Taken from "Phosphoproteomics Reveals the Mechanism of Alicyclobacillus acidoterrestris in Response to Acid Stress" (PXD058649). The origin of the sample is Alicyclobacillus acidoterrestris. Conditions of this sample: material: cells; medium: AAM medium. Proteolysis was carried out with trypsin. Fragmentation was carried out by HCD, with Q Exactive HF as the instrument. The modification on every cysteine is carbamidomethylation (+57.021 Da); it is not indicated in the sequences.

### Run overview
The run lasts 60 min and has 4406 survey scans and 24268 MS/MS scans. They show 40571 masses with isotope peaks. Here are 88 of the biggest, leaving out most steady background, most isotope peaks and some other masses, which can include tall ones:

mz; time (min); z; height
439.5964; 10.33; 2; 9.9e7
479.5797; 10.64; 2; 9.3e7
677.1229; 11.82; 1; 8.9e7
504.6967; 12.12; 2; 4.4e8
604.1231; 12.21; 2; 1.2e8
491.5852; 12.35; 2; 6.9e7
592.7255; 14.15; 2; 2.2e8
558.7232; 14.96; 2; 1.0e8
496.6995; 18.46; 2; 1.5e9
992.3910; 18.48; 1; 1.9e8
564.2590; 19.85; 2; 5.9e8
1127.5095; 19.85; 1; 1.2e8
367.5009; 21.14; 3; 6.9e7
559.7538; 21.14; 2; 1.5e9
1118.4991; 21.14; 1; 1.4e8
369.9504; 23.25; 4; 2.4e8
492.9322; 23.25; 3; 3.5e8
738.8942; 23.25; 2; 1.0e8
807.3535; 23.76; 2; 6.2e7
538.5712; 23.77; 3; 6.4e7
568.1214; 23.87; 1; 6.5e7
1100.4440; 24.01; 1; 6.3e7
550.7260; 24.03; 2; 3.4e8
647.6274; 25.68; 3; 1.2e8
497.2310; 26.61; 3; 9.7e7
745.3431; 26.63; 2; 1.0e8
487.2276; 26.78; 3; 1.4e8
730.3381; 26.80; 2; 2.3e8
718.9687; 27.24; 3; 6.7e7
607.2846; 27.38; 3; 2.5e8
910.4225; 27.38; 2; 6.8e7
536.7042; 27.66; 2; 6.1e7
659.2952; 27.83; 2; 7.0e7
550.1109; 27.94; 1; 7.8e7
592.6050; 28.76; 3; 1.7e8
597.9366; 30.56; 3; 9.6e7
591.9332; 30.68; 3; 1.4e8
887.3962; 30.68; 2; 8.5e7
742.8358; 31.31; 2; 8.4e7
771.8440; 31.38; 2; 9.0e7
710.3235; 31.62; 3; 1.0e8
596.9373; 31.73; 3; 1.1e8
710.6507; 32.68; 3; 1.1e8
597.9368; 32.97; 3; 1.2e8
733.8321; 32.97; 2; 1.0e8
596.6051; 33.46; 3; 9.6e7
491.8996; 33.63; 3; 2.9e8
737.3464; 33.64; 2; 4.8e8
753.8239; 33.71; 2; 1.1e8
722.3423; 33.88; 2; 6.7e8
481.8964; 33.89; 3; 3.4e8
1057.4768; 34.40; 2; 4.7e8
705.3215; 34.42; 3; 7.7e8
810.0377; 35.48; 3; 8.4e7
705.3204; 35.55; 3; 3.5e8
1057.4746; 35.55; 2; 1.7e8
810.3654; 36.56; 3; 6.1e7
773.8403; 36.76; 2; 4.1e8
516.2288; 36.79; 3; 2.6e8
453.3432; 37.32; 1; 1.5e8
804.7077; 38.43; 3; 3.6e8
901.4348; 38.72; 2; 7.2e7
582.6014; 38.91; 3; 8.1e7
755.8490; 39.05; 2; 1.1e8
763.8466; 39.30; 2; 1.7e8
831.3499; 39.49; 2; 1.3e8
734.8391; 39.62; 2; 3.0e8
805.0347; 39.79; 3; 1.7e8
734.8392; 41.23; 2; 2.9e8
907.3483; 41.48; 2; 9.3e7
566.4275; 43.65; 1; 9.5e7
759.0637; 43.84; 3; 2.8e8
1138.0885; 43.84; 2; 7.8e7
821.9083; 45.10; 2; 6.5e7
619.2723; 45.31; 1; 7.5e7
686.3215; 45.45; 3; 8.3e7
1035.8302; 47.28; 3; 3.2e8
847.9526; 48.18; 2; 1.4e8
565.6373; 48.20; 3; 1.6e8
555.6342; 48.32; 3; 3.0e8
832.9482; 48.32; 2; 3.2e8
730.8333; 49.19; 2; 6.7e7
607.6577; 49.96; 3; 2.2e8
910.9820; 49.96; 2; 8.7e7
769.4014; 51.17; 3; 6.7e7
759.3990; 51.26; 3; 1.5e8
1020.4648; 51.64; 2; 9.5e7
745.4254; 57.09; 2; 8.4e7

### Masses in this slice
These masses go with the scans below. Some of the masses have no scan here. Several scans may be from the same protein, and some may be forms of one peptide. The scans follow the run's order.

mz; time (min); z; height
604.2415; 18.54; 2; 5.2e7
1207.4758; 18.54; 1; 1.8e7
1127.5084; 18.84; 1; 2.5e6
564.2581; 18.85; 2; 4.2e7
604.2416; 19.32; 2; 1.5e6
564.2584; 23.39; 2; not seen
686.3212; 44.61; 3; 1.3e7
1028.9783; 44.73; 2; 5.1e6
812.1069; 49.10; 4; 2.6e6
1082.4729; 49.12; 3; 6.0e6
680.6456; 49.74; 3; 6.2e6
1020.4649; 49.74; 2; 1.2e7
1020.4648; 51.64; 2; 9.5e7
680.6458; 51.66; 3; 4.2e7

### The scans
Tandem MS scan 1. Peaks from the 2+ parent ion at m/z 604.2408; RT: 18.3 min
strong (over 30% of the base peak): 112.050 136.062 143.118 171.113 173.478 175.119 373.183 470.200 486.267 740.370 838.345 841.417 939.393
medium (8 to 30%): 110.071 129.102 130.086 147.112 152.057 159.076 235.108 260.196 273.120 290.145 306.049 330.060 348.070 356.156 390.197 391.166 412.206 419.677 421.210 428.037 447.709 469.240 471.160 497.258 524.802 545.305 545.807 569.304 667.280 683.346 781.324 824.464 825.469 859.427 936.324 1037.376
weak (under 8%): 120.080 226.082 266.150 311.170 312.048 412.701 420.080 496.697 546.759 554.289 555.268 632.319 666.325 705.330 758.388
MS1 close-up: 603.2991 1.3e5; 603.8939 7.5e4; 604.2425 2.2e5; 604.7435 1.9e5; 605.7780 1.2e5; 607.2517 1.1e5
Sequence: AVTGNT(+79.97)IT(+79.97)DR
Probability correct: 99%
Protein: Serine/threonine-protein kinase PrkC (pknB, T0DQ25)
Explained peaks:
* 143.118 = a2
* 159.076 = internal TG
* 171.113 = b2
* 175.119 = y1
* 273.120 = y2-NH3
* 290.145 = y2
* 311.170 = b4-H2O
* 373.183 = y3-H3PO4
* 391.166 = y6-H3PO4(2+)
* 419.677 = y7-H3PO4(2+)
* 470.200 = y8-H3PO4(2+)
* 471.160 = y3
* 486.267 = y4-H3PO4
* 667.280 = y5-H3PO4
* 781.324 = y6-H3PO4
* 838.345 = y7-H3PO4
* 936.324 = y7
* 939.393 = y8-H3PO4
* 1037.376 = y8

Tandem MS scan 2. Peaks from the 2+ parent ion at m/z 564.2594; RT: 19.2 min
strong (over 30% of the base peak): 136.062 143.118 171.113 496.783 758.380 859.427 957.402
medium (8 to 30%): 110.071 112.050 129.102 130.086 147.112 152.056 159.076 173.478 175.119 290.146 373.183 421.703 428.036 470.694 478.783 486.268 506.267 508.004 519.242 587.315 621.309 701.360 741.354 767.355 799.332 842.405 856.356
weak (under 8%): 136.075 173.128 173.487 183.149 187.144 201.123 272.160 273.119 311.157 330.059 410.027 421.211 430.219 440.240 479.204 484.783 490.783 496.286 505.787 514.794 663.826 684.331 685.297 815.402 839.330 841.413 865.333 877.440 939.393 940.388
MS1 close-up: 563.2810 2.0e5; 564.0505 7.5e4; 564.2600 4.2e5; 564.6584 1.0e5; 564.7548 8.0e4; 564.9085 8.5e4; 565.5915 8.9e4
Compared with scan 1, this peptide measures about 79.96 Da lighter. Shared peaks include that scan's b2, y1 and y2. Moved by the same mass: scan 1's y7 to 856.356, y8 to 957.402.
Sequence: AVTGNTIT(+79.97)DR
Probability correct: 98%
Protein: Serine/threonine-protein kinase PrkC (pknB, T0DQ25)
Explained peaks:
* 143.118 = a2
* 159.076 = internal TG
* 171.113 = b2
* 173.128 = internal VT-CO
* 175.119 = y1
* 201.123 = internal VT
* 272.160 = b3
* 273.119 = y2-NH3
* 290.146 = y2
* 373.183 = y3-H3PO4
* 430.219 = y8-H3PO4(2+)
* 470.694 = y8-NH3(2+)
* 479.204 = y8(2+)
* 486.268 = y4-H3PO4
* 587.315 = y5-H3PO4
* 685.297 = y5
* 701.360 = y6-H3PO4
* 758.380 = y7-H3PO4
* 799.332 = y6
* 839.330 = y7-NH3
* 856.356 = y7
* 859.427 = y8-H3PO4
* 939.393 = y8-H2O
* 957.402 = y8

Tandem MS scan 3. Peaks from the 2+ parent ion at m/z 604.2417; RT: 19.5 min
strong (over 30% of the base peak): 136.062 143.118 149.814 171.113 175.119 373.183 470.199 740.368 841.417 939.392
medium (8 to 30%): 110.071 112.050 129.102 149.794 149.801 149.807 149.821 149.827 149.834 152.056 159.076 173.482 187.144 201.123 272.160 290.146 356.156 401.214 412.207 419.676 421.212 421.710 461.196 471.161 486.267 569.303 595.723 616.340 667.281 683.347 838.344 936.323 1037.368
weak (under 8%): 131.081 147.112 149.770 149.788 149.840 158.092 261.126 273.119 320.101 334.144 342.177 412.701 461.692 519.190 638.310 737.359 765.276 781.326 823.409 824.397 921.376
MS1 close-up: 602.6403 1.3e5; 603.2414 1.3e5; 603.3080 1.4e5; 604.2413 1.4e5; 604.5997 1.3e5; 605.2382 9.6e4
The same precursor as scan 1. Shared peaks include that scan's b2, y1, y2, y3, y7 and y8.
Sequence: AVTGNT(+79.97)IT(+79.97)DR
Probability correct: 99%
Protein: Serine/threonine-protein kinase PrkC (pknB, T0DQ25)
Explained peaks:
* 131.081 = internal TG-CO
* 143.118 = a2
* 158.092 = y1-NH3
* 159.076 = internal TG
* 171.113 = b2
* 175.119 = y1
* 201.123 = internal VT
* 272.160 = b3
* 273.119 = y2-NH3
* 290.146 = y2
* 334.144 = y5-H3PO4(2+)
* 373.183 = y3-H3PO4
* 419.676 = y7-H3PO4(2+)
* 470.199 = y8-H3PO4(2+)
* 471.161 = y3
* 486.267 = y4-H3PO4
* 519.190 = y8(2+)
* 595.723 = parent-NH3(2+)
* 667.281 = y5-H3PO4
* 781.326 = y6-H3PO4
* 838.344 = y7-H3PO4
* 936.323 = y7
* 939.392 = y8-H3PO4
* 1037.368 = y8

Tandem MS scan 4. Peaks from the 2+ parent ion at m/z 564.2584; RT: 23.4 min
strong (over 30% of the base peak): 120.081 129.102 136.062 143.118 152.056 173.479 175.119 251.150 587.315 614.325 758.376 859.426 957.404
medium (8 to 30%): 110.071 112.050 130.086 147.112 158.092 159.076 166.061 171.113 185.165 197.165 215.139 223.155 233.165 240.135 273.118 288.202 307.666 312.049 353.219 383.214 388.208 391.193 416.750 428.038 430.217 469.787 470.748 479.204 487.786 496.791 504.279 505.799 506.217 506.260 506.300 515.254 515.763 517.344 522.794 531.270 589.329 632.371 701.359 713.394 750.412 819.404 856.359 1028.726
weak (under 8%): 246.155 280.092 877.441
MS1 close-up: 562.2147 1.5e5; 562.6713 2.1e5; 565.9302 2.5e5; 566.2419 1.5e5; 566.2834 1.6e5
Same precursor as scan 2, but 4 min later. A modification may sit on another residue here, which would move the fragments between the two sites. Recurring here: that scan's b2, y1, y7, y8 and y8(2+).
Sequence: AVTGNT(+79.97)ITDR
Probability correct: 99%
Protein: Serine/threonine-protein kinase PrkC (pknB, T0DQ25)
Explained peaks:
* 143.118 = a2
* 158.092 = y1-NH3
* 171.113 = b2
* 175.119 = y1
* 273.118 = y2-NH3
* 391.193 = y3
* 430.217 = y8-H3PO4(2+)
* 479.204 = y8(2+)
* 504.279 = y4
* 587.315 = y5-H3PO4
* 701.359 = y6-H3PO4
* 758.376 = y7-H3PO4
* 856.359 = y7
* 859.426 = y8-H3PO4
* 957.404 = y8

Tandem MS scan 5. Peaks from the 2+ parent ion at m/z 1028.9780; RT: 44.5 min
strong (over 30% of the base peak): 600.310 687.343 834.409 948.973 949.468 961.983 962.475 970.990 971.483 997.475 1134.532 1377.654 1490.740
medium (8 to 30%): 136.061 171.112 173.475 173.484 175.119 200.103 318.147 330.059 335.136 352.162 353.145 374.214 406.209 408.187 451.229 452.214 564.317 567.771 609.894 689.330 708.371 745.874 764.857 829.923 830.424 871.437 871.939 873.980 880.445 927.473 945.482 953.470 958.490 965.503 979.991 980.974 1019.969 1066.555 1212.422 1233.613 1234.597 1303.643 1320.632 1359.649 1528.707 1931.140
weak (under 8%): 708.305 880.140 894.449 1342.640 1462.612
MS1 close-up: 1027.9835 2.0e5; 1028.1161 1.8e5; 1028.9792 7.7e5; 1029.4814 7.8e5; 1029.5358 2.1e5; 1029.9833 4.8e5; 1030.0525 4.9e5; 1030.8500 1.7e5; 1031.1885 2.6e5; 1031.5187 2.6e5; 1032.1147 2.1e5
Sequence: QATS(+79.97)VLGSVHYFSPEQAR
Probability correct: 90%
Close rivals: QAT(+79.97)SVLGSVHYFSPEQAR (confidence 10%)
Protein: Serine/threonine-protein kinase PrkC (pknB, T0DQ25)
Explained peaks, taking the likeliest candidate:
* 171.112 = internal LG
* 175.119 = y1
* 200.103 = b2
* 374.214 = y3
* 567.771 = y9(2+)
* 600.310 = y5
* 687.343 = y6
* 689.330 = y12(2+)
* 745.874 = y13(2+)
* 829.923 = y15-H3PO4(2+)
* 830.424 = y15-H3PO4(2+) isotope
* 834.409 = y7
* 880.445 = y16-H3PO4(2+)
* 979.991 = parent-H3PO4(2+)
* 997.475 = y8
* 1019.969 = parent-H2O(2+)
* 1134.532 = y9
* 1320.632 = y11
* 1377.654 = y12
* 1490.740 = y13

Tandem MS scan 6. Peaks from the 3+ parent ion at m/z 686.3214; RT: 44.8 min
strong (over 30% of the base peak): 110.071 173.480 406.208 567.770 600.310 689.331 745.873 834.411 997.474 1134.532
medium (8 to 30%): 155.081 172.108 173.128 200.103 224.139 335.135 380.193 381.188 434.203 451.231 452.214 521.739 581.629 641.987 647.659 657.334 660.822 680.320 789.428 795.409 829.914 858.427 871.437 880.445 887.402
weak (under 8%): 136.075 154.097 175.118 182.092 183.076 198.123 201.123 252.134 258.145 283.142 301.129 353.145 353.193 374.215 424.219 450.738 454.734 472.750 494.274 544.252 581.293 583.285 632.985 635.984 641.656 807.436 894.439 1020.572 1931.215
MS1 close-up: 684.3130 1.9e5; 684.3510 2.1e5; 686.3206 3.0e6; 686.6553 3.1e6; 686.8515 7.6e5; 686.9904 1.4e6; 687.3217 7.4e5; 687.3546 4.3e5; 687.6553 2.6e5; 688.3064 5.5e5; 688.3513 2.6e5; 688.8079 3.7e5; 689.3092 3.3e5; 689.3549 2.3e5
The same neutral mass as scan 5, at another charge and at about the same time. Shared peaks include scan 5's y3, y5, y7, y8, y9, y9(2+), y12(2+) and y13(2+).
Sequence: QATS(+79.97)VLGSVHYFSPEQAR
Probability correct: 85%
Close rivals: QAT(+79.97)SVLGSVHYFSPEQAR (confidence 10%)
Protein: Serine/threonine-protein kinase PrkC (pknB, T0DQ25)
Explained peaks, taking the likeliest candidate:
* 110.071 = imm H
* 136.075 = imm Y
* 172.108 = a2
* 175.118 = y1
* 182.092 = b2-H2O
* 183.076 = b2-NH3
* 200.103 = b2
* 252.134 = y4(2+)
* 258.145 = internal LGS
* 283.142 = b3-H2O
* 301.129 = internal HY
* 374.215 = y3
* 381.188 = internal GSVH
* 521.739 = b10-H2O(2+)
* 567.770 = y9(2+)
* 583.285 = y5-NH3
* 600.310 = y5
* 660.822 = y11(2+)
* 680.320 = parent-H2O(3+)
* 689.331 = y12(2+)
* 745.873 = y13(2+)
* 795.409 = y14(2+)
* 829.914 = y15-H3PO4(2+)
* 834.411 = y7
* 880.445 = y16-H3PO4(2+)
* 997.474 = y8
* 1134.532 = y9

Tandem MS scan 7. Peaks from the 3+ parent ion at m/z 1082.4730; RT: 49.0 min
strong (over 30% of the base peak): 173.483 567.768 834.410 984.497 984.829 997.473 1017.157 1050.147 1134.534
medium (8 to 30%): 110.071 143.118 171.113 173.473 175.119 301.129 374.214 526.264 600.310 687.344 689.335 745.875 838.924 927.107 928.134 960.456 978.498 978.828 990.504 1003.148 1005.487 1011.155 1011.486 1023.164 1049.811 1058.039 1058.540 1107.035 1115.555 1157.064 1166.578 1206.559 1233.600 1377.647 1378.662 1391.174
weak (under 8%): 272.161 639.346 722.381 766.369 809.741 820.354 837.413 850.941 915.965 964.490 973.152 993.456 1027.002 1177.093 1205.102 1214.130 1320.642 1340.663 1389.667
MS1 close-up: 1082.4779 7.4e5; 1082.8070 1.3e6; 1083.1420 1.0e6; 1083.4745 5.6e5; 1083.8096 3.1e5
Compared with scan 6, the neutral mass is about 1188.45 Da heavier. Shared peaks include scan 6's y3, y5, y7, y8, y9, y9(2+), y12(2+) and y13(2+).
Sequence: AVTGNT(+79.97)IT(+79.97)DRQAT(+79.97)SVLGSVHYFSPEQAR
Probability correct: 70%
Close rivals: AVTGNT(+79.97)IT(+79.97)DRQATS(+79.97)VLGSVHYFSPEQAR (confidence 15%); AVT(+79.97)GNTIT(+79.97)DRQAT(+79.97)SVLGSVHYFSPEQAR (confidence 10%)
Protein: Serine/threonine-protein kinase PrkC (pknB, T0DQ25)
Explained peaks, taking the likeliest candidate:
* 110.071 = imm H
* 143.118 = a2
* 171.113 = b2
* 175.119 = y1
* 272.161 = b3
* 301.129 = internal HY
* 374.214 = y3
* 526.264 = b6-H3PO4
* 567.768 = y9(2+)
* 600.310 = y5
* 639.346 = b7-H3PO4
* 687.344 = y6
* 689.335 = y12(2+)
* 745.875 = y13(2+)
* 820.354 = b8-H3PO4
* 834.410 = y7
* 838.924 = y15(2+)
* 915.965 = y17-H3PO4(2+)
* 997.473 = y8
* 1049.811 = parent-H3PO4(3+)
* 1050.147 = parent-H3PO4(3+) isotope
* 1058.039 = y19-H3PO4(2+)
* 1058.540 = y19-H3PO4(2+) isotope
* 1107.035 = y19(2+)
* 1115.555 = y20-H3PO4(2+)
* 1134.534 = y9
* 1233.600 = y10
* 1320.642 = y11
* 1377.647 = y12
* 1378.662 = y12 isotope

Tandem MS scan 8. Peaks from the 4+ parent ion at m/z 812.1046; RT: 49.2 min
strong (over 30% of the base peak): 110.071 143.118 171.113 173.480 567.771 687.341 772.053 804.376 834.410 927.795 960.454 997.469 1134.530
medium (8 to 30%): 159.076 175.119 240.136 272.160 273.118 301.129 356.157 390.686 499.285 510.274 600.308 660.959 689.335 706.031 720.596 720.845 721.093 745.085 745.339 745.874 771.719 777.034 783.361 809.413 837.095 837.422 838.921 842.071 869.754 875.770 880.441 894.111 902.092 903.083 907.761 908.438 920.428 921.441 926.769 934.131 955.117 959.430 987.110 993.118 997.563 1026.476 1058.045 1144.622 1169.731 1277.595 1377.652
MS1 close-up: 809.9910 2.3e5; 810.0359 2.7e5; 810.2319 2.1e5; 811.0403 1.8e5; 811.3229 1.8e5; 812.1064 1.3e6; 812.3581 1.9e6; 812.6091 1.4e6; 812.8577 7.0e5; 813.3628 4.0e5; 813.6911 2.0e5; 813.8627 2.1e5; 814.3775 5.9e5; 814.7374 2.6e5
Compared with scan 6, the neutral mass is about 1188.45 Da heavier. Shared peaks include that scan's y1, y5, y7, y8, y9, y9(2+), y12(2+) and y13(2+).
Sequence: AVTGNT(+79.97)IT(+79.97)DRQAT(+79.97)SVLGSVHYFSPEQAR
Probability correct: 60%
Close rivals: AVTGNT(+79.97)IT(+79.97)DRQATS(+79.97)VLGSVHYFSPEQAR (confidence 10%); AVT(+79.97)GNT(+79.97)ITDRQAT(+79.97)SVLGSVHYFSPEQAR (confidence 5%)
Protein: Serine/threonine-protein kinase PrkC (pknB, T0DQ25), if the peptide is right
Explained peaks, taking the likeliest candidate:
* 110.071 = imm H
* 143.118 = a2
* 159.076 = internal TG
* 171.113 = b2
* 175.119 = y1
* 272.160 = b3
* 273.118 = internal TGN
* 301.129 = internal HY
* 567.771 = y9(2+)
* 600.308 = y5
* 687.341 = y6
* 689.335 = y12(2+)
* 745.874 = y13(2+)
* 834.410 = y7
* 838.921 = y15(2+)
* 880.441 = y16-H3PO4(2+)
* 920.428 = y16-H2O(2+)
* 997.469 = y8
* 1058.045 = y19-H3PO4(2+)
* 1134.530 = y9
* 1377.652 = y12

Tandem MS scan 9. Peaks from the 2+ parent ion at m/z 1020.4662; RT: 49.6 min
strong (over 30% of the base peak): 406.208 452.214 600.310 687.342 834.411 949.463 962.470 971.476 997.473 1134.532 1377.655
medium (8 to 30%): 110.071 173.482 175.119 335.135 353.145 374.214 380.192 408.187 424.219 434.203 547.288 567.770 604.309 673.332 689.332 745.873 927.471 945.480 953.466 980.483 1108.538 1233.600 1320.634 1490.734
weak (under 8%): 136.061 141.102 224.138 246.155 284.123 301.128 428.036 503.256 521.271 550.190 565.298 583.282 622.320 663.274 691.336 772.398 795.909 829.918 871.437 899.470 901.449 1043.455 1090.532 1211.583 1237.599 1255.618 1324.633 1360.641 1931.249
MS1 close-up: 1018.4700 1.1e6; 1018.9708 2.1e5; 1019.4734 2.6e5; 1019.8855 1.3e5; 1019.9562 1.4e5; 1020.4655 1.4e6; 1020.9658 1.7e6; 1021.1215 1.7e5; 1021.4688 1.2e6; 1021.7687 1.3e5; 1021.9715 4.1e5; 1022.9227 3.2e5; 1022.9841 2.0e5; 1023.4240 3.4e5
Relative to scan 5, this peptide measures about 17.02 Da lighter. Recurring here: that scan's y8, y9, y9(2+), y11, y12, y12(2+), y13 and y13(2+).
Sequence: (-17.03)-QATS(+79.97)VLGSVHYFSPEQAR
Probability correct: 99%
Protein: Serine/threonine-protein kinase PrkC (pknB, T0DQ25)
Explained peaks:
* 110.071 = imm H
* 175.119 = y1
* 246.155 = y2
* 284.123 = b3
* 301.128 = internal HY
* 353.145 = b4-H3PO4
* 374.214 = y3
* 452.214 = b5-H3PO4
* 503.256 = y4
* 550.190 = b5
* 565.298 = b6-H3PO4
* 567.770 = y9(2+)
* 583.282 = y5-NH3
* 600.310 = y5
* 622.320 = b7-H3PO4
* 663.274 = b6
* 687.342 = y6
* 689.332 = y12(2+)
* 745.873 = y13(2+)
* 829.918 = y15-H3PO4(2+)
* 834.411 = y7
* 945.480 = b10-H3PO4
* 971.476 = parent-H3PO4(2+)
* 997.473 = y8
* 1043.455 = b10
* 1108.538 = b11-H3PO4
* 1134.532 = y9
* 1233.600 = y10
* 1255.618 = b12-H3PO4
* 1320.634 = y11
* 1377.655 = y12
* 1490.734 = y13

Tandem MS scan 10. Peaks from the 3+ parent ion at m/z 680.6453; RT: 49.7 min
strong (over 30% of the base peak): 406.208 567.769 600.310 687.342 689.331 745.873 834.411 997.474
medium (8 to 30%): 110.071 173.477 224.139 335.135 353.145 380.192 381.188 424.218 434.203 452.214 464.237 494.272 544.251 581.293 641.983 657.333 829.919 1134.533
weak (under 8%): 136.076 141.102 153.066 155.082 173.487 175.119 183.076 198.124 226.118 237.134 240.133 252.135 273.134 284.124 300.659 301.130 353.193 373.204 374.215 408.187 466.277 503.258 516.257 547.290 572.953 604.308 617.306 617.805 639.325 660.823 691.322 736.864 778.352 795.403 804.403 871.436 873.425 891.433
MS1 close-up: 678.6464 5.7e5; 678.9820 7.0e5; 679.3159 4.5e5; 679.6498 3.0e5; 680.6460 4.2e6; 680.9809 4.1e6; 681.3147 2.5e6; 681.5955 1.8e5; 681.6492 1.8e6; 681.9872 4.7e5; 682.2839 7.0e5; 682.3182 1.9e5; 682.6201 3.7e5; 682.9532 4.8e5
Same neutral mass as scan 9, in a different charge state and at about the same time. Shared peaks include that scan's y5, y6, y7, y8, y9, y9(2+), y12(2+) and y13(2+).
Sequence: (-17.03)-QATS(+79.97)VLGSVHYFSPEQAR
Probability correct: 98%
Protein: Serine/threonine-protein kinase PrkC (pknB, T0DQ25)
Explained peaks:
* 110.071 = imm H
* 136.076 = imm Y
* 155.082 = a2
* 175.119 = y1
* 183.076 = b2
* 237.134 = internal VH
* 252.135 = y4(2+)
* 273.134 = internal HY-CO
* 284.124 = b3
* 300.659 = y5(2+)
* 301.130 = internal HY
* 353.145 = b4-H3PO4
* 374.215 = y3
* 381.188 = internal GSVH
* 452.214 = b5-H3PO4
* 503.258 = y4
* 567.769 = y9(2+)
* 600.310 = y5
* 617.306 = y10(2+)
* 617.805 = y10(2+) isotope
* 660.823 = y11(2+)
* 687.342 = y6
* 689.331 = y12(2+)
* 736.864 = y13-H2O(2+)
* 745.873 = y13(2+)
* 795.403 = y14(2+)
* 829.919 = y15-H3PO4(2+)
* 834.411 = y7
* 997.474 = y8
* 1134.533 = y9

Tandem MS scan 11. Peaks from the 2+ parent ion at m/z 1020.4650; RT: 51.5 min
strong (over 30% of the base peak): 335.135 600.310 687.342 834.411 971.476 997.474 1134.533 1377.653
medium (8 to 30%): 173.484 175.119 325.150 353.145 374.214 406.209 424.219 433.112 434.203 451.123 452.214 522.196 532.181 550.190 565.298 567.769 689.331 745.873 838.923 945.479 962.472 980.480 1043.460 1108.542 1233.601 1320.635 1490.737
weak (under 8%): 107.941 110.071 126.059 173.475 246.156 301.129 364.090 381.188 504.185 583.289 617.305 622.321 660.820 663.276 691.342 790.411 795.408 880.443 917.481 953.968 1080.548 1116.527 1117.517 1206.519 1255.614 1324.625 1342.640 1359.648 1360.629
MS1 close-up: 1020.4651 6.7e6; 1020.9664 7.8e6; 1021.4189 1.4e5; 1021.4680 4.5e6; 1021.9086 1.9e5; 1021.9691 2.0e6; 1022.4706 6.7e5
Same neutral mass as scan 10, at another charge, but 2 min later. A modification may sit on another residue here, which would move the fragments between the two sites. The peaks in common include scan 10's y8, y9, y9(2+), y10(2+), y11(2+), y12(2+), y13(2+) and y14(2+).
Sequence: (-17.03)-QAT(+79.97)SVLGSVHYFSPEQAR
Probability correct: 95%
Protein: Serine/threonine-protein kinase PrkC (pknB, T0DQ25)
Explained peaks:
* 110.071 = imm H
* 175.119 = y1
* 246.156 = y2
* 301.129 = internal HY
* 353.145 = b4-H3PO4
* 364.090 = b3
* 374.214 = y3
* 381.188 = internal GSVH
* 433.112 = b4-H2O
* 451.123 = b4
* 452.214 = b5-H3PO4
* 522.196 = a5
* 532.181 = b5-H2O
* 550.190 = b5
* 565.298 = b6-H3PO4
* 567.769 = y9(2+)
* 583.289 = y5-NH3
* 600.310 = y5
* 617.305 = y10(2+)
* 622.321 = b7-H3PO4
* 660.820 = y11(2+)
* 663.276 = b6
* 687.342 = y6
* 689.331 = y12(2+)
* 745.873 = y13(2+)
* 795.408 = y14(2+)
* 834.411 = y7
* 838.923 = y15(2+)
* 880.443 = y16-H3PO4(2+)
* 945.479 = b10-H3PO4
* 971.476 = parent-H3PO4(2+)
* 997.474 = y8
* 1043.460 = b10
* 1108.542 = b11-H3PO4
* 1116.527 = y9-H2O
* 1134.533 = y9
* 1206.519 = b11
* 1233.601 = y10
* 1255.614 = b12-H3PO4
* 1320.635 = y11
* 1342.640 = b13-H3PO4
* 1359.648 = y12-H2O
* 1360.629 = y12-NH3
* 1377.653 = y12
* 1490.737 = y13

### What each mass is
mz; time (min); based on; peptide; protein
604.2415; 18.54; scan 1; AVTGNT(+79.97)IT(+79.97)DR; pknB
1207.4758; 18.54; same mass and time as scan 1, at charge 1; AVTGNT(+79.97)IT(+79.97)DR; pknB
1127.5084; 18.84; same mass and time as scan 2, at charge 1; AVTGNTIT(+79.97)DR; pknB
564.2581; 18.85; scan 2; AVTGNTIT(+79.97)DR; pknB
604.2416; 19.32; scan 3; AVTGNT(+79.97)IT(+79.97)DR; pknB
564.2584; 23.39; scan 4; AVTGNT(+79.97)ITDR; pknB
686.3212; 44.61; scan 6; QATS(+79.97)VLGSVHYFSPEQAR (site uncertain); pknB
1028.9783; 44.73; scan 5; QATS(+79.97)VLGSVHYFSPEQAR (site uncertain); pknB
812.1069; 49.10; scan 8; AVTGNT(+79.97)IT(+79.97)DRQAT(+79.97)SVLGSVHYFSPEQAR (uncertain); pknB, if the peptide is right
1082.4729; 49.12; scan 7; AVTGNT(+79.97)IT(+79.97)DRQAT(+79.97)SVLGSVHYFSPEQAR (site uncertain); pknB
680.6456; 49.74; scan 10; (-17.03)-QATS(+79.97)VLGSVHYFSPEQAR; pknB
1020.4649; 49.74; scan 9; (-17.03)-QATS(+79.97)VLGSVHYFSPEQAR; pknB
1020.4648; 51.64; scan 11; (-17.03)-QAT(+79.97)SVLGSVHYFSPEQAR; pknB
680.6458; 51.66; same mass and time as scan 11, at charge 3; (-17.03)-QAT(+79.97)SVLGSVHYFSPEQAR; pknB

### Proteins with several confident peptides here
- Scans 1, 2, 3, 4, 5, 6, 7, 9, 10 and 11: 3 peptides of Serine/threonine-protein kinase PrkC (pknB, T0DQ25). These scans cover residues 157-184 of its 675 residues. Scan 8 may belong here too.